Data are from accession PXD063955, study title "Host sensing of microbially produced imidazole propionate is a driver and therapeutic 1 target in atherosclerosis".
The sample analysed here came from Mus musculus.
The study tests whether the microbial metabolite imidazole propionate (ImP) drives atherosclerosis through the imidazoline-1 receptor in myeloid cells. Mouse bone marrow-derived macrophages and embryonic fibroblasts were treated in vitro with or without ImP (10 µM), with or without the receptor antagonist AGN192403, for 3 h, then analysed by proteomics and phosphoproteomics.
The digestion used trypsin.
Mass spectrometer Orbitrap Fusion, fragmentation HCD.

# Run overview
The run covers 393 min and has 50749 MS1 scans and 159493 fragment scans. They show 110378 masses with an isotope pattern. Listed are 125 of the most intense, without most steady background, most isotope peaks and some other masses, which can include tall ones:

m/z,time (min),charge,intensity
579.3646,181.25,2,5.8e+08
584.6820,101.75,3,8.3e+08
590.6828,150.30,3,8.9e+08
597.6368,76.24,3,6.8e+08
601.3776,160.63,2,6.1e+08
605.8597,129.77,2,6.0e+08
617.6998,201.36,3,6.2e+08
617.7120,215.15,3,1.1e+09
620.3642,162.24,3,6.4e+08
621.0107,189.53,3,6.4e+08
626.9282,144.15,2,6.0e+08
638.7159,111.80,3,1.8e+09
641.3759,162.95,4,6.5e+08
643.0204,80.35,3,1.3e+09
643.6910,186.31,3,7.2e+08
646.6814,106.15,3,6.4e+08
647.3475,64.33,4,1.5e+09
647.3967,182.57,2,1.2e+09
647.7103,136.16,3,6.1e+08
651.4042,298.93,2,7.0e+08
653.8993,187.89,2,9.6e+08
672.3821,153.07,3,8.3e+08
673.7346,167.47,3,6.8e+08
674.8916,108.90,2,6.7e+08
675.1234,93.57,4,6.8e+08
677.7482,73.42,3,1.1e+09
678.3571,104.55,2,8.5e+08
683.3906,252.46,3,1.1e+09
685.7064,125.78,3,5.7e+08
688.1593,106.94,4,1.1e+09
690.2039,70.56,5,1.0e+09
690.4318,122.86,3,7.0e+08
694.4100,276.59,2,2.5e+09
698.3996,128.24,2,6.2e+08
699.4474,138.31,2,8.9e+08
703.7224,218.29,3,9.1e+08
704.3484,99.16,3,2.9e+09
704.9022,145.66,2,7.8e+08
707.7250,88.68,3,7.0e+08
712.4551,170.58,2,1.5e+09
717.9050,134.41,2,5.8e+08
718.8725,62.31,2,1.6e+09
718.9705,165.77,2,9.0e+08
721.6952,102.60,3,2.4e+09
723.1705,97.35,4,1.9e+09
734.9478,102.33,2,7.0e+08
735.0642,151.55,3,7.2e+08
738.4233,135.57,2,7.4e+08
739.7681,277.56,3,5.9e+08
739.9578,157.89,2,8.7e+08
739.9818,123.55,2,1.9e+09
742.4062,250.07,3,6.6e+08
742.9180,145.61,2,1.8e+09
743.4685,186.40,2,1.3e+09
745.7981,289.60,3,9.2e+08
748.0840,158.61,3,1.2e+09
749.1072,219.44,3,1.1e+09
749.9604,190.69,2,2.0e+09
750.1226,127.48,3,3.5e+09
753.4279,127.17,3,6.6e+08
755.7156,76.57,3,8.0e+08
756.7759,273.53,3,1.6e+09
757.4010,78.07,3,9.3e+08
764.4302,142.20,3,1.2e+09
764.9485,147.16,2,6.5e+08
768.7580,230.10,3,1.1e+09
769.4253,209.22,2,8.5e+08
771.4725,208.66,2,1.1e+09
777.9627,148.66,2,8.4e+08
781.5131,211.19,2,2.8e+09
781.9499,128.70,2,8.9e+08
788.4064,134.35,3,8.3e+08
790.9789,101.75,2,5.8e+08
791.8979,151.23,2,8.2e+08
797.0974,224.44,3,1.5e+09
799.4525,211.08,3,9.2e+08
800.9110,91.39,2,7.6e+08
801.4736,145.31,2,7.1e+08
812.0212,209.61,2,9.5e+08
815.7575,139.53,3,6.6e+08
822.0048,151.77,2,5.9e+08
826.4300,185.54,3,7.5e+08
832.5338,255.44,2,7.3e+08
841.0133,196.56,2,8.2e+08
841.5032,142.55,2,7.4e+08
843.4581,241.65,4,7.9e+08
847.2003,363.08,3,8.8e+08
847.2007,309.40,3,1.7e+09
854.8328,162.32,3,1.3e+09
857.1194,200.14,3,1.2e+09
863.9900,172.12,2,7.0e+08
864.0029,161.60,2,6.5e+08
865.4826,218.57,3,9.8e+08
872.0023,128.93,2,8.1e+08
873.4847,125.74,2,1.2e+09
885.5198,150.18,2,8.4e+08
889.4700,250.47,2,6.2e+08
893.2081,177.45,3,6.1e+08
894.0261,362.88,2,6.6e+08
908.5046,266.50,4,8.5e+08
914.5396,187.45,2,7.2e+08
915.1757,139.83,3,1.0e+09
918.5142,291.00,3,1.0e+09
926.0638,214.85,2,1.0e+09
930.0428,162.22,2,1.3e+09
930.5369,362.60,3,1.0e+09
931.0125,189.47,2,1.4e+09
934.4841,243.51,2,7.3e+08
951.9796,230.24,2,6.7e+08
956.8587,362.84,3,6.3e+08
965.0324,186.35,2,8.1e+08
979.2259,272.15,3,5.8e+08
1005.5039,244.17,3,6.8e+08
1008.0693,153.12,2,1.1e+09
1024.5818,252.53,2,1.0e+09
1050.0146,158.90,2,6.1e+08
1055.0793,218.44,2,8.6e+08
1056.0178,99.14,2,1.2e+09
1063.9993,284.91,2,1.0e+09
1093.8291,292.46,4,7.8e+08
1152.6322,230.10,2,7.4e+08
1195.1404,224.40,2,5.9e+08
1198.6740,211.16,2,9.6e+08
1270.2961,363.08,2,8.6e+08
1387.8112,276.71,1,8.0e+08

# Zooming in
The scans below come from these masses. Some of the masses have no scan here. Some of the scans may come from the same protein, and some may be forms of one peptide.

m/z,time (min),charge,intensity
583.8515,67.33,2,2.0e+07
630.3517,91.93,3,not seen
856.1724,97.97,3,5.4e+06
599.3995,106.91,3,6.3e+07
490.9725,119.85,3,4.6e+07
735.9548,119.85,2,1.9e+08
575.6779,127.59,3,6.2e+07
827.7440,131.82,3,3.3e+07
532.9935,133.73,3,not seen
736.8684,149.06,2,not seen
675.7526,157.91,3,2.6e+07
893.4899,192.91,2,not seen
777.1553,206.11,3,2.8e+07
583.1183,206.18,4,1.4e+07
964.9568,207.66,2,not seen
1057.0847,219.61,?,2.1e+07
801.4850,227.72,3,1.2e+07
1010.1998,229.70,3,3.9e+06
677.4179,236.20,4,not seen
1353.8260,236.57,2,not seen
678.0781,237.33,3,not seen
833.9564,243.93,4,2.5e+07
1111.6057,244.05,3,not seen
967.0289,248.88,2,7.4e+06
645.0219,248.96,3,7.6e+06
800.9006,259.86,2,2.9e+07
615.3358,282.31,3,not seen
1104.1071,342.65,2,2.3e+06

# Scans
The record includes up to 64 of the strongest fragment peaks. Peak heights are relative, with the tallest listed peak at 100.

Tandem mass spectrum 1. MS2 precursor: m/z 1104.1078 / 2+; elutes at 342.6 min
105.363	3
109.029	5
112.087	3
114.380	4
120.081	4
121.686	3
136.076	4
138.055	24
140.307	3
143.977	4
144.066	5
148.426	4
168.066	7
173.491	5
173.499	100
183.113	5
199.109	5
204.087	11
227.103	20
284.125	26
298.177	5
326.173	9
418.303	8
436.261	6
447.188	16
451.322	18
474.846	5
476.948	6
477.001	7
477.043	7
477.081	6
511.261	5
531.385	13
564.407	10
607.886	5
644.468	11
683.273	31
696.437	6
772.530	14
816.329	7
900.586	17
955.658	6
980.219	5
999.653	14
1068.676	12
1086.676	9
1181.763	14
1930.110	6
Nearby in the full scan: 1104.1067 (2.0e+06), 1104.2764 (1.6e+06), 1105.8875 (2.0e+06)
Sequence: (tmtpro)-LLLQQVSLPEVPGEYSM (prob. 99%)
Marked peaks:
| m/z | ion |
|---|---|
| 683.273 | y(6) |
| 418.303 | b(1) |
| 531.385 | b(2) |
| 644.468 | b(3) |
| 772.530 | b(4) |
| 900.586 | b(5) |
| 999.653 | b(6) |
| 1068.676 | b(7)-H2O |
| 1181.763 | b(8)-H2O |
| 284.125 | int. PGE |
| 298.177 | int. SLP |
| 326.173 | int. PEV |
| 447.188 | int. PGEY |
| 136.076 | imm Y |

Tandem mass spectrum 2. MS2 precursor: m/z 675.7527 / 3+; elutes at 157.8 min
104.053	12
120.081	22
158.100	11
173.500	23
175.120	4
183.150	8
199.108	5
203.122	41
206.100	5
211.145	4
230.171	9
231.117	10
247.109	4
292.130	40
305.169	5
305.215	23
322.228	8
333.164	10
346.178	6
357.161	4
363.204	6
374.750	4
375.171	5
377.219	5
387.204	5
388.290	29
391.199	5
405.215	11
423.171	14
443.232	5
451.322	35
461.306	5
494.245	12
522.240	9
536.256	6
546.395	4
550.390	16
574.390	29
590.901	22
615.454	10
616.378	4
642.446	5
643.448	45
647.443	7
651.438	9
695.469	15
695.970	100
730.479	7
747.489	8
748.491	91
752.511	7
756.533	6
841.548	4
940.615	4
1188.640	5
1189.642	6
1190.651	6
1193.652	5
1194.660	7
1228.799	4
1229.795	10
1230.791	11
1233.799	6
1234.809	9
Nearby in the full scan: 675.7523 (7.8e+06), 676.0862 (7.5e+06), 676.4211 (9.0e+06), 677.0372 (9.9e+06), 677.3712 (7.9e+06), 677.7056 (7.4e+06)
Sequence: MVSGFIPLK(tmtpro)PTVK(tmtpro) (prob. 99%)
Marked peaks:
| m/z | ion |
|---|---|
| 451.322 | y(1) |
| 550.390 | y(2) |
| 651.438 | y(3) |
| 748.491 | y(4) |
| 374.750 | y(4)^2 |
| 590.901 | y(5)^2 |
| 647.443 | y(6)^2 |
| 695.970 | y(7)^2 |
| 752.511 | y(8)^2 |
| 231.117 | b(2) |
| 375.171 | b(4) |
| 522.240 | b(5) |
| 730.479 | y(4)-H2O |
| 357.161 | b(4)-H2O |
| 203.122 | a(2) |
| 494.245 | a(5) |
| 183.150 | int. IP-CO |
| 199.108 | int. PT |
| 211.145 | int. IP |
| 292.130 | int. SGF |
| 391.199 | int. VSGF |
| 405.215 | int. SGFI |
| 546.395 | int. LK(tmtpro) |
| 643.448 | int. PLK(tmtpro) |
| 756.533 | int. IPLK(tmtpro) |
| 841.548 | int. PLK(tmtpro)PT |
| 940.615 | int. PLK(tmtpro)PTV |
| 104.053 | imm M |
| 120.081 | imm F |
| 305.215 | whole tag |

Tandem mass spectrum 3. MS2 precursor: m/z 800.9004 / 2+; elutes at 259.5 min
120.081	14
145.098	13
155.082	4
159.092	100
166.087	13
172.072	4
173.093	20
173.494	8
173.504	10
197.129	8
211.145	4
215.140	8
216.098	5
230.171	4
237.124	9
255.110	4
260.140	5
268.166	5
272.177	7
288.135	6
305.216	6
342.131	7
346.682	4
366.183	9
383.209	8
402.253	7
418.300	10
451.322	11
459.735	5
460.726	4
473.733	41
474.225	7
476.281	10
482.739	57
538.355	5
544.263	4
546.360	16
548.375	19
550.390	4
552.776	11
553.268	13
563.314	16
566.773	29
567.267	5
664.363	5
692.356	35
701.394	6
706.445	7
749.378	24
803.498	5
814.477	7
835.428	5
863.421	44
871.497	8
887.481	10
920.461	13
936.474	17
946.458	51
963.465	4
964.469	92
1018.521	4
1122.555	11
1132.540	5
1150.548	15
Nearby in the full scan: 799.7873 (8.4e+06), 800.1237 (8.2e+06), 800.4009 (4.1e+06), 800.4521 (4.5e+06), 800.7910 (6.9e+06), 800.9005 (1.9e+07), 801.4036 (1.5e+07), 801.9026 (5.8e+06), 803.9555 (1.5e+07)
Sequence: (tmtpro)-GNSEGNTWLTAF (prob. 99%)
Marked peaks:
| m/z | ion |
|---|---|
| 166.087 | y(1) |
| 237.124 | y(2) |
| 476.281 | b(2) |
| 563.314 | b(3) |
| 692.356 | b(4) |
| 749.378 | b(5) |
| 863.421 | b(6) |
| 964.469 | b(7) |
| 1150.548 | b(8) |
| 946.458 | b(7)-H2O |
| 1132.540 | b(8)-H2O |
| 664.363 | a(4) |
| 835.428 | a(6) |
| 936.474 | a(7) |
| 1122.555 | a(8) |
| 145.098 | int. TA-CO |
| 155.082 | int. TA-H2O |
| 172.072 | int. GN |
| 173.093 | int. TA |
| 197.129 | int. LT-H2O |
| 215.140 | int. LT |
| 216.098 | int. NT |
| 260.140 | int. TW-CO |
| 288.135 | int. TW |
| 120.081 | imm F |
| 159.092 | imm W |
| 305.216 | whole tag |

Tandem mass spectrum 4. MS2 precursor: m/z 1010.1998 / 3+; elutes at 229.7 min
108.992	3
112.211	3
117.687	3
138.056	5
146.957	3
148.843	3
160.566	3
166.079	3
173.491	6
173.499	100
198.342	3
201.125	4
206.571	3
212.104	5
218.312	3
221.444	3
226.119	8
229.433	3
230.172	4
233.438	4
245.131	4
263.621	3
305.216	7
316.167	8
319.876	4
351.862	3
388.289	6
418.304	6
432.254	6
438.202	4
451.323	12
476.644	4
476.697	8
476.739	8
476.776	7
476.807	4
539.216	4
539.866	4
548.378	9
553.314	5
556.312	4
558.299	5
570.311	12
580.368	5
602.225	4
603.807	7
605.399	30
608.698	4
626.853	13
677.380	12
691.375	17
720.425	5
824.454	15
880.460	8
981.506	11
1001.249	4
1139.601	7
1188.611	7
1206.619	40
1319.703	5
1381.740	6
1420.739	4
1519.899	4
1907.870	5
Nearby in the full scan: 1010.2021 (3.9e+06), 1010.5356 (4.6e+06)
Sequence: K(tmtpro)DEFPFALEVQTLPQTC(cam)DGPK(tmtpro) (prob. 80%); alternatively (tmtpro)-KDEFPFALEVQTLPQTC(cam)DGPK(tmtpro) (prob. 20%)
Positional isomers that this scan does not fully resolve.
Marked peaks under the best match:
| m/z | ion |
|---|---|
| 451.323 | y(1) |
| 548.378 | y(2) |
| 605.399 | y(3) |
| 720.425 | y(4) |
| 880.460 | y(5) |
| 981.506 | y(6) |
| 1206.619 | y(8) |
| 603.807 | y(8)^2 |
| 1319.703 | y(9) |
| 1420.739 | y(10) |
| 677.380 | b(3) |
| 824.454 | b(4) |
| 1139.601 | b(7) |
| 570.311 | b(7)^2 |
| 626.853 | b(8)^2 |
| 1381.740 | b(9) |
| 691.375 | b(9)^2 |
| 1188.611 | y(8)-H2O |
| 226.119 | int. PQ |
| 245.131 | int. FP |
| 316.167 | int. PFA |
| 558.299 | int. PFALE |
| 602.225 | int. PQTC(cam)D |
| 305.216 | whole tag |

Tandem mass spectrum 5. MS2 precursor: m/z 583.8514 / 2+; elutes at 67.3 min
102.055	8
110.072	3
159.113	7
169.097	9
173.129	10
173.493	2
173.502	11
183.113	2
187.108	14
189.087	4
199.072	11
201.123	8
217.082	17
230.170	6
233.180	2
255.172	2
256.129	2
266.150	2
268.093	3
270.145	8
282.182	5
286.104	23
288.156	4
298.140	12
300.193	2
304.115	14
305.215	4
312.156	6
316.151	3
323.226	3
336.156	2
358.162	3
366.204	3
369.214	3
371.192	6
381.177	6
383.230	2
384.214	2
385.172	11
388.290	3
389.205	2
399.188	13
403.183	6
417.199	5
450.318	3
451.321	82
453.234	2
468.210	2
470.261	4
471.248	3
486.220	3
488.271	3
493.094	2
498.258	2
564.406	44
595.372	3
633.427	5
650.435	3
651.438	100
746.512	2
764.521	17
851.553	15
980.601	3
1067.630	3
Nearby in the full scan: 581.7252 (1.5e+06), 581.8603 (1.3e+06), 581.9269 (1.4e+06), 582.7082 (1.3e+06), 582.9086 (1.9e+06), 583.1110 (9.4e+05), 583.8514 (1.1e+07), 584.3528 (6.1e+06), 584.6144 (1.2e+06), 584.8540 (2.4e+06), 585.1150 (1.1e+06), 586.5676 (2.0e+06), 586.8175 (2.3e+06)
Sequence: VSESLSLK(tmtpro) (prob. 99%)
Marked peaks:
| m/z | ion |
|---|---|
| 451.321 | y(1) |
| 564.406 | y(2) |
| 651.438 | y(3) |
| 764.521 | y(4) |
| 851.553 | y(5) |
| 980.601 | y(6) |
| 1067.630 | y(7) |
| 187.108 | b(2) |
| 316.151 | b(3) |
| 403.183 | b(4) |
| 633.427 | y(3)-H2O |
| 746.512 | y(4)-H2O |
| 169.097 | b(2)-H2O |
| 298.140 | b(3)-H2O |
| 385.172 | b(4)-H2O |
| 498.258 | b(5)-H2O |
| 159.113 | a(2) |
| 288.156 | a(3) |
| 173.129 | int. SL-CO |
| 183.113 | int. SL-H2O |
| 189.087 | int. SE-CO |
| 199.072 | int. SE-H2O |
| 201.123 | int. SL |
| 217.082 | int. SE |
| 286.104 | int. SES-H2O |
| 304.115 | int. SES |
| 417.199 | int. SESL |
| 102.055 | imm E |
| 305.215 | whole tag |

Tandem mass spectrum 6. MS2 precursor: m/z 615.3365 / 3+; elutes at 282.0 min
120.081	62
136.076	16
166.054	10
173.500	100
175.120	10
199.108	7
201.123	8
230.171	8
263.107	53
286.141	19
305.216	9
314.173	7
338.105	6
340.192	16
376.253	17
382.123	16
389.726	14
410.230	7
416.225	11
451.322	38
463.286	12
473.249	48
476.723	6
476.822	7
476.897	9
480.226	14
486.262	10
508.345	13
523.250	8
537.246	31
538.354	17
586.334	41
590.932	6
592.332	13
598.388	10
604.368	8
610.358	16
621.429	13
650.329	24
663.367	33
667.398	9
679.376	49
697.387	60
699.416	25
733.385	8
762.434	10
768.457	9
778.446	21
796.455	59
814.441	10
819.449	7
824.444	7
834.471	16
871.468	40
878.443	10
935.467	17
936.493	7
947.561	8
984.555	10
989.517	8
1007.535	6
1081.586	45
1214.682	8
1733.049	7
Sequence: (tmtpro)-ASFSVLGDILGSAM(ox)R (prob. 99%)
Marked peaks:
| m/z | ion |
|---|---|
| 175.120 | y(1) |
| 480.226 | y(4) |
| 537.246 | y(5) |
| 650.329 | y(6) |
| 878.443 | y(8) |
| 935.467 | y(9) |
| 376.253 | b(1) |
| 463.286 | b(2) |
| 610.358 | b(3) |
| 697.387 | b(4) |
| 796.455 | b(5) |
| 1081.586 | b(8) |
| 416.225 | y(4)-CH4SO |
| 473.249 | y(5)-CH4SO |
| 586.334 | y(6)-CH4SO |
| 699.416 | y(7)-CH4SO |
| 814.441 | y(8)-CH4SO |
| 871.468 | y(9)-CH4SO |
| 984.555 | y(10)-CH4SO |
| 679.376 | b(4)-H2O |
| 778.446 | b(5)-H2O |
| 768.457 | a(5) |
| 286.141 | int. LGD |
| 120.081 | imm F |
| 305.216 | whole tag |

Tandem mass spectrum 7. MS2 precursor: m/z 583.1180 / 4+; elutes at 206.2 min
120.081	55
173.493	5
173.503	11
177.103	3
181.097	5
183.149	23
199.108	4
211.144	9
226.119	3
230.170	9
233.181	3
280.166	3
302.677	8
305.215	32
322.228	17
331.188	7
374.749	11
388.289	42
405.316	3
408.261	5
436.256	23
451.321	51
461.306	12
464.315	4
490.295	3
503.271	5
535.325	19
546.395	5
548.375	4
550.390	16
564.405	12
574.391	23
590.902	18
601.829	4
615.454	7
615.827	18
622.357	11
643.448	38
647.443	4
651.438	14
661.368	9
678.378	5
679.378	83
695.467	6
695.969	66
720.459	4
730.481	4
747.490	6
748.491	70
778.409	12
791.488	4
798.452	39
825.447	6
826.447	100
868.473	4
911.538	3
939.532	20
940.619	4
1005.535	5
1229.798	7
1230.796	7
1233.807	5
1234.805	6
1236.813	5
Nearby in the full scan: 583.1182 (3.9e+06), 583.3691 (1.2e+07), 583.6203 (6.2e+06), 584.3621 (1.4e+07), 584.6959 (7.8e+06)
Relative to scan 2, this peptide measures about 304.21 Da heavier. The peaks in common include that scan's y(1), y(2), y(3), y(4), y(4)^2, y(5)^2, y(6)^2 and y(7)^2. Moved by the same mass: scan 2's b(2) to 535.325, b(4) to 679.378, b(5) to 826.447.
Sequence: (tmtpro)-MVSGFIPLK(tmtpro)PTVK(tmtpro) (prob. 99%)
Marked peaks:
| m/z | ion |
|---|---|
| 451.321 | y(1) |
| 550.390 | y(2) |
| 651.438 | y(3) |
| 748.491 | y(4) |
| 374.749 | y(4)^2 |
| 590.902 | y(5)^2 |
| 647.443 | y(6)^2 |
| 695.969 | y(7)^2 |
| 464.315 | y(7)^3 |
| 436.256 | b(1) |
| 535.325 | b(2) |
| 622.357 | b(3) |
| 679.378 | b(4) |
| 826.447 | b(5) |
| 939.532 | b(6) |
| 791.488 | b(9)^2 |
| 730.481 | y(4)-H2O |
| 661.368 | b(4)-H2O |
| 408.261 | a(1) |
| 798.452 | a(5) |
| 911.538 | a(6) |
| 181.097 | int. PT-H2O |
| 183.149 | int. IP-CO |
| 199.108 | int. PT |
| 211.144 | int. IP |
| 546.395 | int. LK(tmtpro) |
| 643.448 | int. PLK(tmtpro) |
| 940.619 | int. PLK(tmtpro)PTV |
| 120.081 | imm F |
| 305.215 | whole tag |

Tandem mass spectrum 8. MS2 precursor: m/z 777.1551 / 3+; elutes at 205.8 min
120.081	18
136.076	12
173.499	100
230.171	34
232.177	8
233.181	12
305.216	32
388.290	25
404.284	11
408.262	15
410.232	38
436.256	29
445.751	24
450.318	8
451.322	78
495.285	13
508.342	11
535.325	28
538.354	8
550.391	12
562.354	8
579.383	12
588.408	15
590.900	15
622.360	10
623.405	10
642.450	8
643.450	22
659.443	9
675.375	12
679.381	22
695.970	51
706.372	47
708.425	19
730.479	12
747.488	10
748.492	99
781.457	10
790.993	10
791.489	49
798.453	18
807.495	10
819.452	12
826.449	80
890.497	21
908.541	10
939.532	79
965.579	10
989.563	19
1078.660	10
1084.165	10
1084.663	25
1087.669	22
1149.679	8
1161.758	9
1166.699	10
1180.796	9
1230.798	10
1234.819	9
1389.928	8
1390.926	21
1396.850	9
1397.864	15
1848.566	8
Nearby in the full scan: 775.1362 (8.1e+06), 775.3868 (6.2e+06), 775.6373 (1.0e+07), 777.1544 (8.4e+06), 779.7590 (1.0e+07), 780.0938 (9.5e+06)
Same neutral mass as scan 7, in a different charge state and at about the same time. Shared peaks include scan 7's b(5), b(6), b(9)^2, y(1), y(2), y(4), y(5)^2 and y(7)^2.
Sequence: (tmtpro)-MVSGFIPLK(tmtpro)PTVK(tmtpro) (prob. 99%)
Marked peaks:
| m/z | ion |
|---|---|
| 451.322 | y(1) |
| 550.391 | y(2) |
| 748.492 | y(4) |
| 1180.796 | y(5) |
| 590.900 | y(5)^2 |
| 1390.926 | y(7) |
| 695.970 | y(7)^2 |
| 436.256 | b(1) |
| 535.325 | b(2) |
| 622.360 | b(3) |
| 679.381 | b(4) |
| 826.449 | b(5) |
| 939.532 | b(6) |
| 1149.679 | b(8) |
| 791.489 | b(9)^2 |
| 730.479 | y(4)-H2O |
| 408.262 | a(1) |
| 798.453 | a(5) |
| 643.450 | int. PLK(tmtpro) |
| 120.081 | imm F |
| 305.216 | whole tag |

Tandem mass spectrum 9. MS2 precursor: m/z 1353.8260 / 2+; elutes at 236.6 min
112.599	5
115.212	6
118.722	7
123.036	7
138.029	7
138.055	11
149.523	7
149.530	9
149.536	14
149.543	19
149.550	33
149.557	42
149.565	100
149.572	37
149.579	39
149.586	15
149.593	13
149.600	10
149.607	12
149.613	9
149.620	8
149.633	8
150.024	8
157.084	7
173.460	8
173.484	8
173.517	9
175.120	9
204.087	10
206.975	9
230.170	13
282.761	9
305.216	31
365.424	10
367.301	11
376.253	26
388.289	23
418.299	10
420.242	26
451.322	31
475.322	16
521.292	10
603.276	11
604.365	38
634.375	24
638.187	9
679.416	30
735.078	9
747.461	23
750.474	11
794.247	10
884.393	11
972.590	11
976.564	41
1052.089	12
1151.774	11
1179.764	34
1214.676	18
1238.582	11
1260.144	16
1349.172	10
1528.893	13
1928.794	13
Sequence: (tmtpro)-DTIIK(tmtpro)PLLVEPEGLEK(tmtpro) (prob. 99%)
Marked peaks:
| m/z | ion |
|---|---|
| 451.322 | y(1) |
| 750.474 | y(4) |
| 976.564 | y(6) |
| 420.242 | b(1) |
| 521.292 | b(2) |
| 634.375 | b(3) |
| 747.461 | b(4) |
| 1179.764 | b(5) |
| 1151.774 | a(5) |
| 305.216 | whole tag |

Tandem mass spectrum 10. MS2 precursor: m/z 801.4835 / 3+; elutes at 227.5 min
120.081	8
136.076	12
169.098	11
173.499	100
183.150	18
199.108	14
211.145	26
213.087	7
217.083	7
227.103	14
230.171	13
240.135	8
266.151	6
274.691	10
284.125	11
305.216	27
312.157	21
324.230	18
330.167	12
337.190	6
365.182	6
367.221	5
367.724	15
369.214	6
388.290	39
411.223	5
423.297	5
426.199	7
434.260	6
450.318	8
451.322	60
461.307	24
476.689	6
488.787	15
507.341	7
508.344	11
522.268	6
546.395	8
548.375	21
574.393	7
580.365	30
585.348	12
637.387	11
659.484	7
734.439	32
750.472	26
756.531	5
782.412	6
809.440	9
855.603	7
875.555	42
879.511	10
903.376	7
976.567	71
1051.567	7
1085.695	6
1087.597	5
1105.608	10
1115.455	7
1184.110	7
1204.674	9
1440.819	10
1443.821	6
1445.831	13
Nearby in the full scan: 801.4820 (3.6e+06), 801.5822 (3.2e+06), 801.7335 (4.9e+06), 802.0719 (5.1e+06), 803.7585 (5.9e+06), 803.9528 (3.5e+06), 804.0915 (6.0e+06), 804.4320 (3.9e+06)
Against scan 9, this peptide measures about 304.21 Da lighter. Recurring here: scan 9's y(1), y(4) and y(6). Shifted by that mass: scan 9's b(2) to 217.083, b(3) to 330.167, b(5) to 875.555.
Sequence: DTIIK(tmtpro)PLLVEPEGLEK(tmtpro) (prob. 99%)
Marked peaks:
| m/z | ion |
|---|---|
| 451.322 | y(1) |
| 580.365 | y(2) |
| 750.472 | y(4) |
| 879.511 | y(5) |
| 976.567 | y(6) |
| 488.787 | y(6)^2 |
| 1105.608 | y(7) |
| 1204.674 | y(8) |
| 217.083 | b(2) |
| 330.167 | b(3) |
| 875.555 | b(5) |
| 1085.695 | b(7) |
| 1087.597 | y(7)-H2O |
| 312.157 | b(3)-H2O |
| 284.125 | int. PEG |
| 324.230 | int. PLL |
| 423.297 | int. PLLV |
| 659.484 | int. IIK(tmtpro) |
| 756.531 | int. IIK(tmtpro)P |
| 305.216 | whole tag |

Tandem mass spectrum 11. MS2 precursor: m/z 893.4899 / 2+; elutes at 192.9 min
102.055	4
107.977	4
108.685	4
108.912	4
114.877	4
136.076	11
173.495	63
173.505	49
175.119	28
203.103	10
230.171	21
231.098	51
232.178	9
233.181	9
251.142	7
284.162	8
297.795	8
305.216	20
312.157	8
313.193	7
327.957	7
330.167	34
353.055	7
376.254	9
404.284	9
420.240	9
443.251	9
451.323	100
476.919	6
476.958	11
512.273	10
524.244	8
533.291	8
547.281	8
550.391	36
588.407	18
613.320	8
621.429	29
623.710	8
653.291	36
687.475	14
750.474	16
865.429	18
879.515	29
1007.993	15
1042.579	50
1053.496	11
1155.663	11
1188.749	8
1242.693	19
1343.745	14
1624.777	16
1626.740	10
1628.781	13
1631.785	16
Sequence: TEVLTSLYEEAVK(tmtpro) (prob. 99%)
Marked peaks:
| m/z | ion |
|---|---|
| 451.323 | y(1) |
| 550.391 | y(2) |
| 621.429 | y(3) |
| 750.474 | y(4) |
| 879.515 | y(5) |
| 1042.579 | y(6) |
| 1155.663 | y(7) |
| 1242.693 | y(8) |
| 1343.745 | y(9) |
| 231.098 | b(2) |
| 330.167 | b(3) |
| 443.251 | b(4) |
| 312.157 | b(3)-H2O |
| 613.320 | b(6)-H2O |
| 203.103 | a(2) |
| 102.055 | imm E |
| 136.076 | imm Y |
| 305.216 | whole tag |

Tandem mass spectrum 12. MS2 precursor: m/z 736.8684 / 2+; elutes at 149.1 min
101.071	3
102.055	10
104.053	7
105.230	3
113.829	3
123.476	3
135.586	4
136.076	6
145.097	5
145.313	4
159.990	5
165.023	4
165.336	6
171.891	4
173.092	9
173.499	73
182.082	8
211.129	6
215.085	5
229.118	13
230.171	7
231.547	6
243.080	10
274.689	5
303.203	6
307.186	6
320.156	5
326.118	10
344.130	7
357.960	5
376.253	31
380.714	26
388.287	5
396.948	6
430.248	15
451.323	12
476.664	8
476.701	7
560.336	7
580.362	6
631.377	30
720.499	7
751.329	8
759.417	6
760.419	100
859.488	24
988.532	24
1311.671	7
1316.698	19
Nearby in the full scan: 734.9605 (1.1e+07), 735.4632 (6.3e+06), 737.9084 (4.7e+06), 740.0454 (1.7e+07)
Sequence: (tmtpro)-APSAEVEMTAY (prob. 99%)
Marked peaks:
| m/z | ion |
|---|---|
| 182.082 | y(1) |
| 376.253 | b(1) |
| 560.336 | b(3) |
| 631.377 | b(4) |
| 760.419 | b(5) |
| 859.488 | b(6) |
| 988.532 | b(7) |
| 102.055 | imm E |
| 104.053 | imm M |
| 136.076 | imm Y |

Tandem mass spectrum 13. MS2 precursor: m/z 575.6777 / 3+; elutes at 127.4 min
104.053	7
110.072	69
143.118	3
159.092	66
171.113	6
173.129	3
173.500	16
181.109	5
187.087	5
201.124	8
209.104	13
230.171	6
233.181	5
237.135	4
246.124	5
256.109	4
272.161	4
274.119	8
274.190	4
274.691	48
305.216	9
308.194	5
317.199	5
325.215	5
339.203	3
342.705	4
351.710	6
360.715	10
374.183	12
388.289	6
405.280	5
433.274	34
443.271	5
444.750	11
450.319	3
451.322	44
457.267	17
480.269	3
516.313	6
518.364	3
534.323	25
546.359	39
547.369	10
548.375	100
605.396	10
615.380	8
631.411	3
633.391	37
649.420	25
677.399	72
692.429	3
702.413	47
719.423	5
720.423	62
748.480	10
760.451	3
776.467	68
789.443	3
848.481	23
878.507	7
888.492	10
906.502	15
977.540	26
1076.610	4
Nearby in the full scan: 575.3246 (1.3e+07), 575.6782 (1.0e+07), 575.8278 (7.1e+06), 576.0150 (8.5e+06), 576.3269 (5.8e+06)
Sequence: (tmtpro)-QTVSWAVTPK(tmtpro) (prob. 99%)
Marked peaks:
| m/z | ion |
|---|---|
| 451.322 | y(1) |
| 548.375 | y(2) |
| 274.691 | y(2)^2 |
| 649.420 | y(3) |
| 325.215 | y(3)^2 |
| 433.274 | b(1) |
| 534.323 | b(2) |
| 633.391 | b(3) |
| 720.423 | b(4) |
| 906.502 | b(5) |
| 977.540 | b(6) |
| 1076.610 | b(7) |
| 631.411 | y(3)-H2O |
| 516.313 | b(2)-H2O |
| 615.380 | b(3)-H2O |
| 702.413 | b(4)-H2O |
| 888.492 | b(5)-H2O |
| 405.280 | a(1) |
| 605.396 | a(3) |
| 692.429 | a(4) |
| 878.507 | a(5) |
| 143.118 | int. AV-CO |
| 171.113 | int. AV |
| 173.129 | int. TV-CO |
| 201.124 | int. TV |
| 246.124 | int. SW-CO |
| 256.109 | int. SW-H2O |
| 272.161 | int. AVT |
| 274.119 | int. SW |
| 159.092 | imm W |
| 305.216 | whole tag |

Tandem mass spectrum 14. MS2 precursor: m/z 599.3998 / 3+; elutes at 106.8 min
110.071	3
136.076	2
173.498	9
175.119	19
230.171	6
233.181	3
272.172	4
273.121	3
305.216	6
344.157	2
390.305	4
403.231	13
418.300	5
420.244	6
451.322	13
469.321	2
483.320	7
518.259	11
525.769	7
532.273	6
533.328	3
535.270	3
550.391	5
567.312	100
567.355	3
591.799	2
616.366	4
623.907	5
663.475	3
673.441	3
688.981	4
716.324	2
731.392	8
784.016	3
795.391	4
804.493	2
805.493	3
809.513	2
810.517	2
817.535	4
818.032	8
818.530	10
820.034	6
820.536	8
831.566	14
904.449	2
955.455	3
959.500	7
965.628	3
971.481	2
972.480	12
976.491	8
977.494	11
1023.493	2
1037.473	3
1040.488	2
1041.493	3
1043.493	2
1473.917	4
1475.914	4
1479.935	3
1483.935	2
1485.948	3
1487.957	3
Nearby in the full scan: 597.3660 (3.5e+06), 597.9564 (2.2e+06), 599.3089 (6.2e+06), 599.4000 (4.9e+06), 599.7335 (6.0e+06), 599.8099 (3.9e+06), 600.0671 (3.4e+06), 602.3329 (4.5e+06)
Sequence: (tmtpro)-DLK(tmtpro)PAIVK(tmtpro) (prob. 99%)
Marked peaks:
| m/z | ion |
|---|---|
| 451.322 | y(1) |
| 550.391 | y(2) |
| 663.475 | y(3) |
| 831.566 | y(5) |
| 688.981 | y(7)^2 |
| 420.244 | b(1) |
| 533.328 | b(2) |
| 965.628 | b(3) |
| 483.320 | b(3)^2 |
| 623.907 | b(6)^2 |
| 673.441 | b(7)^2 |
| 305.216 | whole tag |

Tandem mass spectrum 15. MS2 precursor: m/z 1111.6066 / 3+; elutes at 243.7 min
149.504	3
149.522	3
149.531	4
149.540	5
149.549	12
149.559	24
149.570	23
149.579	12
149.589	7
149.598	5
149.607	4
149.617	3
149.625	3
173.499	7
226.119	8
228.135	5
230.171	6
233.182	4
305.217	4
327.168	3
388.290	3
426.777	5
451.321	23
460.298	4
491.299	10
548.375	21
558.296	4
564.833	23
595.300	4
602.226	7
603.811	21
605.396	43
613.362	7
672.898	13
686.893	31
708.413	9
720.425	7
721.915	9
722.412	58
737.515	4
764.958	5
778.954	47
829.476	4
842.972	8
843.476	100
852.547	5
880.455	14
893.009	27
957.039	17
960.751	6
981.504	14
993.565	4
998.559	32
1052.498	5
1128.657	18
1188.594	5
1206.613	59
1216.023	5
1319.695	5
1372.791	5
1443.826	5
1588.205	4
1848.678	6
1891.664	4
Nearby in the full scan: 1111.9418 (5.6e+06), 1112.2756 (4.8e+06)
Sequence: (tmtpro)-K(tmtpro)DEFPFALEVQTLPQTC(cam)DGPK(tmtpro) (prob. 99%)
Marked peaks:
| m/z | ion |
|---|---|
| 451.321 | y(1) |
| 548.375 | y(2) |
| 605.396 | y(3) |
| 720.425 | y(4) |
| 880.455 | y(5) |
| 981.504 | y(6) |
| 1206.613 | y(8) |
| 603.811 | y(8)^2 |
| 1319.695 | y(9) |
| 737.515 | b(1) |
| 852.547 | b(2) |
| 426.777 | b(2)^2 |
| 491.299 | b(3)^2 |
| 1128.657 | b(4) |
| 564.833 | b(4)^2 |
| 613.362 | b(5)^2 |
| 1372.791 | b(6) |
| 686.893 | b(6)^2 |
| 1443.826 | b(7) |
| 722.412 | b(7)^2 |
| 778.954 | b(8)^2 |
| 843.476 | b(9)^2 |
| 893.009 | b(10)^2 |
| 957.039 | b(11)^2 |
| 1188.594 | y(8)-H2O |
| 595.300 | y(8)-NH3^2 |
| 998.559 | b(12)-H2O^2 |
| 226.119 | int. PQ |
| 228.135 | int. VQ |
| 327.168 | int. PQT |
| 558.296 | int. PFALE |
| 602.226 | int. PQTC(cam)D |
| 305.217 | whole tag |

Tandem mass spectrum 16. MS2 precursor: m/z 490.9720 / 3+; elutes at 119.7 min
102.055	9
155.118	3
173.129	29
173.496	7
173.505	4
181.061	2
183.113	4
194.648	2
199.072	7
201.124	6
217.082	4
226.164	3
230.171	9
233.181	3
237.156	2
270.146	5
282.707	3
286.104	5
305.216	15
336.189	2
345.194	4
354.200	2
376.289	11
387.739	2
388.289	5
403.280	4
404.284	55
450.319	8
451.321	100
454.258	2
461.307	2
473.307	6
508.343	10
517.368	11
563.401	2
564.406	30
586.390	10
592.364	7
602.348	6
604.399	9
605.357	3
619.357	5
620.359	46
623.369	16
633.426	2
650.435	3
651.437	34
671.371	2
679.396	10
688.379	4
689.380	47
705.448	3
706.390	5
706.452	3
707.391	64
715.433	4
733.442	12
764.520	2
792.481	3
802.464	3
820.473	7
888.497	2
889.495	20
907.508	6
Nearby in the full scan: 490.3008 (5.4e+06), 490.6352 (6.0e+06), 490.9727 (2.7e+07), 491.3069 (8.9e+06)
Compared with scan 5, the neutral mass is about 304.21 Da heavier. Shared peaks include scan 5's y(1), y(2), y(3) and y(4). Moved by the same mass: that scan's b(3) to 620.359, b(4) to 707.391.
Sequence: (tmtpro)-VSESLSLK(tmtpro) (prob. 99%)
Marked peaks:
| m/z | ion |
|---|---|
| 451.321 | y(1) |
| 226.164 | y(1)^2 |
| 564.406 | y(2) |
| 282.707 | y(2)^2 |
| 651.437 | y(3) |
| 764.520 | y(4) |
| 404.284 | b(1) |
| 620.359 | b(3) |
| 707.391 | b(4) |
| 820.473 | b(5) |
| 907.508 | b(6) |
| 633.426 | y(3)-H2O |
| 473.307 | b(2)-H2O |
| 602.348 | b(3)-H2O |
| 689.380 | b(4)-H2O |
| 802.464 | b(5)-H2O |
| 889.495 | b(6)-H2O |
| 376.289 | a(1) |
| 592.364 | a(3) |
| 679.396 | a(4) |
| 792.481 | a(5) |
| 173.129 | int. SL-CO |
| 183.113 | int. SL-H2O |
| 199.072 | int. SE-H2O |
| 201.124 | int. SL |
| 217.082 | int. SE |
| 102.055 | imm E |
| 305.216 | whole tag |

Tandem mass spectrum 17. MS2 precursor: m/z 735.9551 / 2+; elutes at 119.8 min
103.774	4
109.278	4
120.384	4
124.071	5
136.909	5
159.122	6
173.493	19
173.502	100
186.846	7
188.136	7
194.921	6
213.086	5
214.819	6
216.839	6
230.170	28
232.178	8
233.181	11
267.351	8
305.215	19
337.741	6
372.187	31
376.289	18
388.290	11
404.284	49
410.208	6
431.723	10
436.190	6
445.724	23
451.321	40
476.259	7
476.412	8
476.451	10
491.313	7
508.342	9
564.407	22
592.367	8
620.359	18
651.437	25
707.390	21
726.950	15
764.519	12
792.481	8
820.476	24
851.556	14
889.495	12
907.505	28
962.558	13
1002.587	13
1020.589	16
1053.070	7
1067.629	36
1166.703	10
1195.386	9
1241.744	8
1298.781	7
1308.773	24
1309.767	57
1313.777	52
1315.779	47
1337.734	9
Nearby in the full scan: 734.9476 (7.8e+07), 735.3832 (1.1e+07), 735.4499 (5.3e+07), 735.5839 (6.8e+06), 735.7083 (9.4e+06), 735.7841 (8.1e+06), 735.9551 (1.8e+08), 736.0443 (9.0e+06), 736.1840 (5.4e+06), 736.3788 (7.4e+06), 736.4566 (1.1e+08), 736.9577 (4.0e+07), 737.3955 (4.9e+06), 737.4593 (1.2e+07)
Same neutral mass as scan 16, at another charge and at about the same time. The peaks in common include that scan's b(3), b(4), b(5), b(6), y(1), y(2), y(3) and y(4).
Sequence: (tmtpro)-VSESLSLK(tmtpro) (prob. 99%)
Marked peaks:
| m/z | ion |
|---|---|
| 451.321 | y(1) |
| 564.407 | y(2) |
| 651.437 | y(3) |
| 764.519 | y(4) |
| 851.556 | y(5) |
| 1067.629 | y(7) |
| 404.284 | b(1) |
| 491.313 | b(2) |
| 620.359 | b(3) |
| 707.390 | b(4) |
| 820.476 | b(5) |
| 907.505 | b(6) |
| 1020.589 | b(7) |
| 889.495 | b(6)-H2O |
| 1002.587 | b(7)-H2O |
| 376.289 | a(1) |
| 592.367 | a(3) |
| 792.481 | a(5) |
| 726.950 | prec-H2O^2 |
| 305.215 | whole tag |

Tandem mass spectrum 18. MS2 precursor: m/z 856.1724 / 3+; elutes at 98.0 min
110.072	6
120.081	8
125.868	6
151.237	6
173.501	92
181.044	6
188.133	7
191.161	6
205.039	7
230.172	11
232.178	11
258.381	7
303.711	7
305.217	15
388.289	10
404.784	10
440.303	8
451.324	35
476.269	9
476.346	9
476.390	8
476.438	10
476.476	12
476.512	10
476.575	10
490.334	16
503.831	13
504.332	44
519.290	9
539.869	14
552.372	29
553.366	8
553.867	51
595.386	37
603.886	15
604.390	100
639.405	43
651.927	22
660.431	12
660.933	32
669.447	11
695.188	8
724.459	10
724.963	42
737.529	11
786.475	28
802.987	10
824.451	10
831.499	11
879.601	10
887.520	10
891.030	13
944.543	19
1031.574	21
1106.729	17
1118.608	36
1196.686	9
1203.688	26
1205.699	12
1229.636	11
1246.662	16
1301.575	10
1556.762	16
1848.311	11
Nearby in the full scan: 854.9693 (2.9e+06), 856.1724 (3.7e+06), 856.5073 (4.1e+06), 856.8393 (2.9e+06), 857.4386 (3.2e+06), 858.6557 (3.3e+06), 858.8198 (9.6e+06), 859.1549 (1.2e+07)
Sequence: (tmtpro)-K(tmtpro)AAQVTIQSSGTFSTK(tmtpro) (prob. 99%)
Marked peaks:
| m/z | ion |
|---|---|
| 451.324 | y(1) |
| 552.372 | y(2) |
| 639.405 | y(3) |
| 786.475 | y(4) |
| 887.520 | y(5) |
| 944.543 | y(6) |
| 1031.574 | y(7) |
| 1118.608 | y(8) |
| 1246.662 | y(9) |
| 737.529 | b(1) |
| 404.784 | b(2)^2 |
| 879.601 | b(3) |
| 440.303 | b(3)^2 |
| 504.332 | b(4)^2 |
| 1106.729 | b(5) |
| 553.867 | b(5)^2 |
| 604.390 | b(6)^2 |
| 660.933 | b(7)^2 |
| 724.963 | b(8)^2 |
| 891.030 | b(12)^2 |
| 1229.636 | y(9)-NH3 |
| 595.386 | b(6)-H2O^2 |
| 651.927 | b(7)-H2O^2 |
| 802.987 | b(10)-H2O^2 |
| 831.499 | b(11)-H2O^2 |
| 120.081 | imm F |
| 305.217 | whole tag |

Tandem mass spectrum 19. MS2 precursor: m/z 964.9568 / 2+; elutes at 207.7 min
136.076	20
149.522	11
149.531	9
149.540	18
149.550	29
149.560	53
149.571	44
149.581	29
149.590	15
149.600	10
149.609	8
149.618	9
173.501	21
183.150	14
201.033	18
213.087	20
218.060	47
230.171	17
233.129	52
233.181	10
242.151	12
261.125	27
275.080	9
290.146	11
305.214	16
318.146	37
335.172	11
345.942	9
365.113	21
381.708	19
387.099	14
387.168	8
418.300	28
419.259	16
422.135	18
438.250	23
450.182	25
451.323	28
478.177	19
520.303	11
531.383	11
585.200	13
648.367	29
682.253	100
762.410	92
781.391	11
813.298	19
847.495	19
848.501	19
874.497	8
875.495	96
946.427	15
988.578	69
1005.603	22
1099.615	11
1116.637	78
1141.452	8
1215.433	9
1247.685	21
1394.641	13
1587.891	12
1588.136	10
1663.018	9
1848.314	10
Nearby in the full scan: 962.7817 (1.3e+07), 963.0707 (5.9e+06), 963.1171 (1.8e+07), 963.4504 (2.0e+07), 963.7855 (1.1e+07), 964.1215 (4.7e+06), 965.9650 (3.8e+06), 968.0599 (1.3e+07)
Sequence: (tmtpro)-NTQNLLQMPYGC(cam)GE (prob. 99%)
Marked peaks:
| m/z | ion |
|---|---|
| 365.113 | y(3) |
| 422.135 | y(4) |
| 585.200 | y(5) |
| 682.253 | y(6) |
| 813.298 | y(7) |
| 419.259 | b(1) |
| 520.303 | b(2) |
| 648.367 | b(3) |
| 762.410 | b(4) |
| 875.495 | b(5) |
| 988.578 | b(6) |
| 1116.637 | b(7) |
| 1247.685 | b(8) |
| 1099.615 | b(7)-NH3 |
| 847.495 | a(5) |
| 218.060 | int. GC(cam) |
| 233.129 | int. PY-CO |
| 242.151 | int. LQ |
| 261.125 | int. PY |
| 275.080 | int. GC(cam)G |
| 318.146 | int. PYG |
| 478.177 | int. PYGC(cam) |
| 136.076 | imm Y |
| 305.214 | whole tag |
| 848.501 | a(5) iso1 |

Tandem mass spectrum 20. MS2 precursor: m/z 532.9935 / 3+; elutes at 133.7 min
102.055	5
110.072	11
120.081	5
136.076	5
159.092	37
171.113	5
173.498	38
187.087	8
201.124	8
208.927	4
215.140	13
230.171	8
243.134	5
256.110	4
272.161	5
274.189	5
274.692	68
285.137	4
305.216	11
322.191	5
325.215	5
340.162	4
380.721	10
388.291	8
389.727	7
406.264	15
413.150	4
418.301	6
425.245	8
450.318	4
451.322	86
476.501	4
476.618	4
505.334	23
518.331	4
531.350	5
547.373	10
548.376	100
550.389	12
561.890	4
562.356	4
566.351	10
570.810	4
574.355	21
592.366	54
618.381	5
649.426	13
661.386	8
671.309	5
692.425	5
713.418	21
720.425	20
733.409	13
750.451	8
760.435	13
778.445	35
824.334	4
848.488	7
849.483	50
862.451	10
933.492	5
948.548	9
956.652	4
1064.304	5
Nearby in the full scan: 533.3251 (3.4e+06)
Compared with scan 13, this peptide measures about 128.05 Da lighter. The peaks in common include that scan's y(1), y(2), y(2)^2, y(3) and y(3)^2. Shifted by that mass: that scan's b(2) to 406.264 (b(1) here), b(3) to 505.334 (b(2) here), b(4) to 592.366 (b(3) here), b(5) to 778.445 (b(4) here), b(6) to 849.483 (b(5) here).
Sequence: (tmtpro)-TVSWAVTPK(tmtpro) (prob. 99%)
Marked peaks:
| m/z | ion |
|---|---|
| 451.322 | y(1) |
| 548.376 | y(2) |
| 274.692 | y(2)^2 |
| 649.426 | y(3) |
| 325.215 | y(3)^2 |
| 406.264 | b(1) |
| 505.334 | b(2) |
| 592.366 | b(3) |
| 778.445 | b(4) |
| 849.483 | b(5) |
| 948.548 | b(6) |
| 531.350 | y(2)-NH3 |
| 574.355 | b(3)-H2O |
| 760.435 | b(4)-H2O |
| 750.451 | a(4) |
| 171.113 | int. AV |
| 201.124 | int. VT |
| 272.161 | int. AVT |
| 159.092 | imm W |
| 305.216 | whole tag |

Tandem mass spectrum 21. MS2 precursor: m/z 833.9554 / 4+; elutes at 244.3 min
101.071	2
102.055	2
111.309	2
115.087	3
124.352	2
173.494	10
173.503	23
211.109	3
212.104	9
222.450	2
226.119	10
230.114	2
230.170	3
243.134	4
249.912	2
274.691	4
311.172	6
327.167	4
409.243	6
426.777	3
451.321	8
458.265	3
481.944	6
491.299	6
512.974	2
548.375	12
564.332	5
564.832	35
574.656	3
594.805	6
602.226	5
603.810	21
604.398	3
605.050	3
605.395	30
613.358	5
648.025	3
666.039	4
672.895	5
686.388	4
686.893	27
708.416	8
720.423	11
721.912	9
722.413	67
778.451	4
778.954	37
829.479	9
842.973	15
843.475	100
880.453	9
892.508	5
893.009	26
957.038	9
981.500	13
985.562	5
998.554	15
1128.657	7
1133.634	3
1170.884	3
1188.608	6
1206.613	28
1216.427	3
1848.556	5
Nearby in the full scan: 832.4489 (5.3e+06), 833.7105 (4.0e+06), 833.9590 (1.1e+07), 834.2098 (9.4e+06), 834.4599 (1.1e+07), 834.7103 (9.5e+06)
Same neutral mass as scan 15, in a different charge state. Shared peaks include that scan's y(1), y(2), y(3), y(4), y(5), y(6), y(8) and y(8)^2.
Sequence: (tmtpro)-K(tmtpro)DEFPFALEVQTLPQTC(cam)DGPK(tmtpro) (prob. 99%)
Marked peaks:
| m/z | ion |
|---|---|
| 451.321 | y(1) |
| 548.375 | y(2) |
| 274.691 | y(2)^2 |
| 605.395 | y(3) |
| 720.423 | y(4) |
| 880.453 | y(5) |
| 981.500 | y(6) |
| 1206.613 | y(8) |
| 603.810 | y(8)^2 |
| 426.777 | b(2)^2 |
| 491.299 | b(3)^2 |
| 1128.657 | b(4) |
| 564.832 | b(4)^2 |
| 613.358 | b(5)^2 |
| 686.893 | b(6)^2 |
| 722.413 | b(7)^2 |
| 778.954 | b(8)^2 |
| 843.475 | b(9)^2 |
| 893.009 | b(10)^2 |
| 957.038 | b(11)^2 |
| 1188.608 | y(8)-H2O |
| 594.805 | y(8)-H2O^2 |
| 998.554 | b(12)-H2O^2 |
| 212.104 | int. QT-H2O |
| 226.119 | int. PQ |
| 230.114 | int. QT |
| 243.134 | int. LE |
| 327.167 | int. PQT |
| 602.226 | int. PQTC(cam)D |
| 101.071 | imm Q |
| 102.055 | imm E |

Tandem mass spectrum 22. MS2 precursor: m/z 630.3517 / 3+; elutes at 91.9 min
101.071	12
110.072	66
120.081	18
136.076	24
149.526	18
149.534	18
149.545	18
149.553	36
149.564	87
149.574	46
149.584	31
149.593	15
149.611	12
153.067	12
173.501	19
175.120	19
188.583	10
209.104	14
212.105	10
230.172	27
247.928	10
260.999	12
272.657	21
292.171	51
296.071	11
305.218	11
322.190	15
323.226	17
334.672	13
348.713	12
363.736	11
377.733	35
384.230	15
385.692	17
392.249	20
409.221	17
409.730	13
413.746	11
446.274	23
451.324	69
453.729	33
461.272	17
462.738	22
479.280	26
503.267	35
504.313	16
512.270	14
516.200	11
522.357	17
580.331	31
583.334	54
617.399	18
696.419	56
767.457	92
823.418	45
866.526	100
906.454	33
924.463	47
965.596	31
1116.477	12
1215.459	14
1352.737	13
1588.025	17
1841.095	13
Sequence: (tmtpro)-SSTQDTVVALHALSR (prob. 99%)
Marked peaks:
| m/z | ion |
|---|---|
| 175.120 | y(1) |
| 446.274 | y(4) |
| 583.334 | y(5) |
| 292.171 | y(5)^2 |
| 696.419 | y(6) |
| 348.713 | y(6)^2 |
| 767.457 | y(7) |
| 384.230 | y(7)^2 |
| 866.526 | y(8) |
| 965.596 | y(9) |
| 392.249 | b(1) |
| 479.280 | b(2) |
| 580.331 | b(3) |
| 823.418 | b(5) |
| 924.463 | b(6) |
| 461.272 | b(2)-H2O |
| 906.454 | b(6)-H2O |
| 209.104 | int. HA |
| 322.190 | int. ALH |
| 409.221 | int. HALS |
| 101.071 | imm Q |
| 110.072 | imm H |
| 305.218 | whole tag |

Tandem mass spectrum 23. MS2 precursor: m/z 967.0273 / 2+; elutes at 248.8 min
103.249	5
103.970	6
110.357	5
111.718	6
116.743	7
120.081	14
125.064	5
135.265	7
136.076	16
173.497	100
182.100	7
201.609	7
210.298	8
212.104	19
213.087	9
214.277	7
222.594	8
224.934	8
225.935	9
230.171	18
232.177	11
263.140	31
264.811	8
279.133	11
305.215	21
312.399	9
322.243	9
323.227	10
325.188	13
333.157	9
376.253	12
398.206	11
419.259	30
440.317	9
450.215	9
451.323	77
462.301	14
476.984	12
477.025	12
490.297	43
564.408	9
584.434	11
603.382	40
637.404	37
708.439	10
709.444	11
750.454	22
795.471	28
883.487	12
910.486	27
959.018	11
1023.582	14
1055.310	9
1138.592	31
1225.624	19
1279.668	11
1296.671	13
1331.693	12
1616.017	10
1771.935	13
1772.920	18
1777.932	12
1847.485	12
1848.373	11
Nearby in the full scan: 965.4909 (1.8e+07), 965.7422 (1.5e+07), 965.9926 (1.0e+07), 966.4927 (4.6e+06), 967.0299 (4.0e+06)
Sequence: (tmtpro)-NALFC(cam)LDSAWK(tmtpro) (prob. 99%)
Marked peaks:
| m/z | ion |
|---|---|
| 451.323 | y(1) |
| 637.404 | y(2) |
| 708.439 | y(3) |
| 795.471 | y(4) |
| 419.259 | b(1) |
| 490.297 | b(2) |
| 603.382 | b(3) |
| 750.454 | b(4) |
| 910.486 | b(5) |
| 1023.582 | b(6) |
| 1138.592 | b(7) |
| 1225.624 | b(8) |
| 1296.671 | b(9) |
| 462.301 | a(2) |
| 120.081 | imm F |
| 305.215 | whole tag |

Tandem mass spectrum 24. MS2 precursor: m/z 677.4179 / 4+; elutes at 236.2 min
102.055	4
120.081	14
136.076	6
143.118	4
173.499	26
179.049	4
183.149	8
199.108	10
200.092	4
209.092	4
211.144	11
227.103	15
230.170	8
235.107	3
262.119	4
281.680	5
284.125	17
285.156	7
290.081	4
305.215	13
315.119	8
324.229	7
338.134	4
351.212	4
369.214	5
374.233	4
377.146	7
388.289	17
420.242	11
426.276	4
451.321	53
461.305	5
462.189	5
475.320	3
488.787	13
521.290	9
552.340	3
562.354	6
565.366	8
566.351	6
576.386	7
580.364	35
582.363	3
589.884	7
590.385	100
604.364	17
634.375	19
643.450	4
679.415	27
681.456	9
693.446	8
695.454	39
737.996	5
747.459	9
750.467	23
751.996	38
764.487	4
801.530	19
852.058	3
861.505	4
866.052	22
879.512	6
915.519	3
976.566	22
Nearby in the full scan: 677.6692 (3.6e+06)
Same neutral mass as scan 9, at another charge and at about the same time. The peaks in common include scan 9's b(1), b(2), b(3), b(4), y(1), y(4) and y(6).
Sequence: (tmtpro)-DTIIK(tmtpro)PLLVEPEGLEK(tmtpro) (prob. 99%)
Marked peaks:
| m/z | ion |
|---|---|
| 451.321 | y(1) |
| 580.364 | y(2) |
| 693.446 | y(3) |
| 750.467 | y(4) |
| 879.512 | y(5) |
| 976.566 | y(6) |
| 488.787 | y(6)^2 |
| 420.242 | b(1) |
| 521.290 | b(2) |
| 634.375 | b(3) |
| 747.459 | b(4) |
| 590.385 | b(5)^2 |
| 695.454 | b(7)^2 |
| 751.996 | b(8)^2 |
| 801.530 | b(9)^2 |
| 866.052 | b(10)^2 |
| 562.354 | y(2)-H2O |
| 281.680 | y(2)-H2O^2 |
| 861.505 | y(5)-H2O |
| 183.149 | int. PL-CO |
| 199.108 | int. EP-CO |
| 209.092 | int. EP-H2O |
| 211.144 | int. PL |
| 227.103 | int. EP |
| 284.125 | int. PEG |
| 324.229 | int. PLL |
| 552.340 | int. PLLVE |
| 643.450 | int. IK(tmtpro)P |
| 102.055 | imm E |
| 305.215 | whole tag |

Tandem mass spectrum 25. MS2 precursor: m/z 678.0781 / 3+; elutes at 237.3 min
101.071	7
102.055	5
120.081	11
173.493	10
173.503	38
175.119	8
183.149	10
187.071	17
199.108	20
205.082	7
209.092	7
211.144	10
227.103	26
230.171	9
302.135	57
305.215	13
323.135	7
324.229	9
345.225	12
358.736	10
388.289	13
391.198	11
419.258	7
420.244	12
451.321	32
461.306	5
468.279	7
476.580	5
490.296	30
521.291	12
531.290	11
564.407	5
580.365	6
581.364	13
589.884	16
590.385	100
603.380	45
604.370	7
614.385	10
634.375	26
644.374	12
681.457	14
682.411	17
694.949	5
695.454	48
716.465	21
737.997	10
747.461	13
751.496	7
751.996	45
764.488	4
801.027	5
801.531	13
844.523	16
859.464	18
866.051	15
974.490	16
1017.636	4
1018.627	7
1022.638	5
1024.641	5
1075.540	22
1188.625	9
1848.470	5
Against scan 9, this peptide measures about 674.42 Da lighter. Shared peaks include scan 9's b(1), b(2), b(3) and b(4). Shifted by that mass: that scan's y(6) to 302.135 (y(3) here).
Sequence: (tmtpro)-DTIIK(tmtpro)PLLVEPEG (prob. 99%)
Marked peaks:
| m/z | ion |
|---|---|
| 205.082 | y(2) |
| 302.135 | y(3) |
| 420.244 | b(1) |
| 521.291 | b(2) |
| 634.375 | b(3) |
| 747.461 | b(4) |
| 590.385 | b(5)^2 |
| 695.454 | b(7)^2 |
| 751.996 | b(8)^2 |
| 801.531 | b(9)^2 |
| 866.051 | b(10)^2 |
| 187.071 | y(2)-H2O |
| 324.229 | int. PLL |
| 102.055 | imm E |
| 305.215 | whole tag |

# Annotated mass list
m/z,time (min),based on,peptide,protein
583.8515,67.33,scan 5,VSESLSLK(tmtpro),"A2M of Bos taurus, a contaminant"
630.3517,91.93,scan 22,(tmtpro)-SSTQDTVVALHALSR,"A2M of Bos taurus, a contaminant"
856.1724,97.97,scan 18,(tmtpro)-K(tmtpro)AAQVTIQSSGTFSTK(tmtpro),"A2M of Bos taurus, a contaminant"
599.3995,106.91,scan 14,(tmtpro)-DLK(tmtpro)PAIVK(tmtpro),"A2M of Bos taurus, a contaminant"
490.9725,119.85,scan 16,(tmtpro)-VSESLSLK(tmtpro),"A2M of Bos taurus, a contaminant"
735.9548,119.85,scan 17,(tmtpro)-VSESLSLK(tmtpro),"A2M of Bos taurus, a contaminant"
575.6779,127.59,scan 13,(tmtpro)-QTVSWAVTPK(tmtpro),"A2M of Bos taurus, a contaminant"
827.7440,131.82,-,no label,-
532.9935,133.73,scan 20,(tmtpro)-TVSWAVTPK(tmtpro),"A2M of Bos taurus, a contaminant"
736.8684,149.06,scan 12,(tmtpro)-APSAEVEMTAY,"A2M of Bos taurus (or a close relative), a contaminant"
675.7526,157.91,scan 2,MVSGFIPLK(tmtpro)PTVK(tmtpro),"A2M of Bos taurus, a contaminant"
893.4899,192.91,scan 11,TEVLTSLYEEAVK(tmtpro),"A2M of Bos taurus, a contaminant"
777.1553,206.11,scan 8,(tmtpro)-MVSGFIPLK(tmtpro)PTVK(tmtpro),"A2M of Bos taurus, a contaminant"
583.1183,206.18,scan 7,(tmtpro)-MVSGFIPLK(tmtpro)PTVK(tmtpro),"A2M of Bos taurus, a contaminant"
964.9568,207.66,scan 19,(tmtpro)-NTQNLLQMPYGC(cam)GE,"A2M of Bos taurus, a contaminant"
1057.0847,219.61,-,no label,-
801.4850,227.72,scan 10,DTIIK(tmtpro)PLLVEPEGLEK(tmtpro),"A2M of Bos taurus, a contaminant"
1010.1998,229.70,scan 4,K(tmtpro)DEFPFALEVQTLPQTC(cam)DGPK(tmtpro) (site uncertain),"A2M of Bos taurus, a contaminant"
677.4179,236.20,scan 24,(tmtpro)-DTIIK(tmtpro)PLLVEPEGLEK(tmtpro),"A2M of Bos taurus, a contaminant"
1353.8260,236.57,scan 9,(tmtpro)-DTIIK(tmtpro)PLLVEPEGLEK(tmtpro),"A2M of Bos taurus, a contaminant"
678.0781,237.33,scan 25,(tmtpro)-DTIIK(tmtpro)PLLVEPEG,"A2M of Bos taurus, a contaminant"
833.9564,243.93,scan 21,(tmtpro)-K(tmtpro)DEFPFALEVQTLPQTC(cam)DGPK(tmtpro),"A2M of Bos taurus, a contaminant"
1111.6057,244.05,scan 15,(tmtpro)-K(tmtpro)DEFPFALEVQTLPQTC(cam)DGPK(tmtpro),"A2M of Bos taurus, a contaminant"
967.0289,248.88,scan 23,(tmtpro)-NALFC(cam)LDSAWK(tmtpro),"A2M of Bos taurus, a contaminant"
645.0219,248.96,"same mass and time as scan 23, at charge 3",(tmtpro)-NALFC(cam)LDSAWK(tmtpro),"A2M of Bos taurus, a contaminant"
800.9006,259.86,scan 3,(tmtpro)-GNSEGNTWLTAF,"A2M of Bos taurus, a contaminant"
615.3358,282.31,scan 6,(tmtpro)-ASFSVLGDILGSAM(ox)R,"A2M of Bos taurus, a contaminant"
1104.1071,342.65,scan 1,(tmtpro)-LLLQQVSLPEVPGEYSM,"A2M of Bos taurus, a contaminant"

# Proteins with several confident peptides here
- Scans 1, 2, 3, 4, 5, 6, 7, 8, 9, 10, 11, 12, 13, 14, 15, 16, 17, 18, 19, 20, 21, 22, 23, 24 and 25: 17 peptides of Alpha-2-macroglobulin (A2M, Q7SIH1, Bos taurus), a common contaminant. These scans cover residues 855-864, 898-913, 964-971, 983-1011, 1070-1081, 1160-1170, 1201-1213, 1238-1248, 1286-1300, 1311-1326, 1335-1351, 1373-1393, 1422-1434 and 1477-1484 of its 1510 residues. 1 of the peptides could also come from a close relative.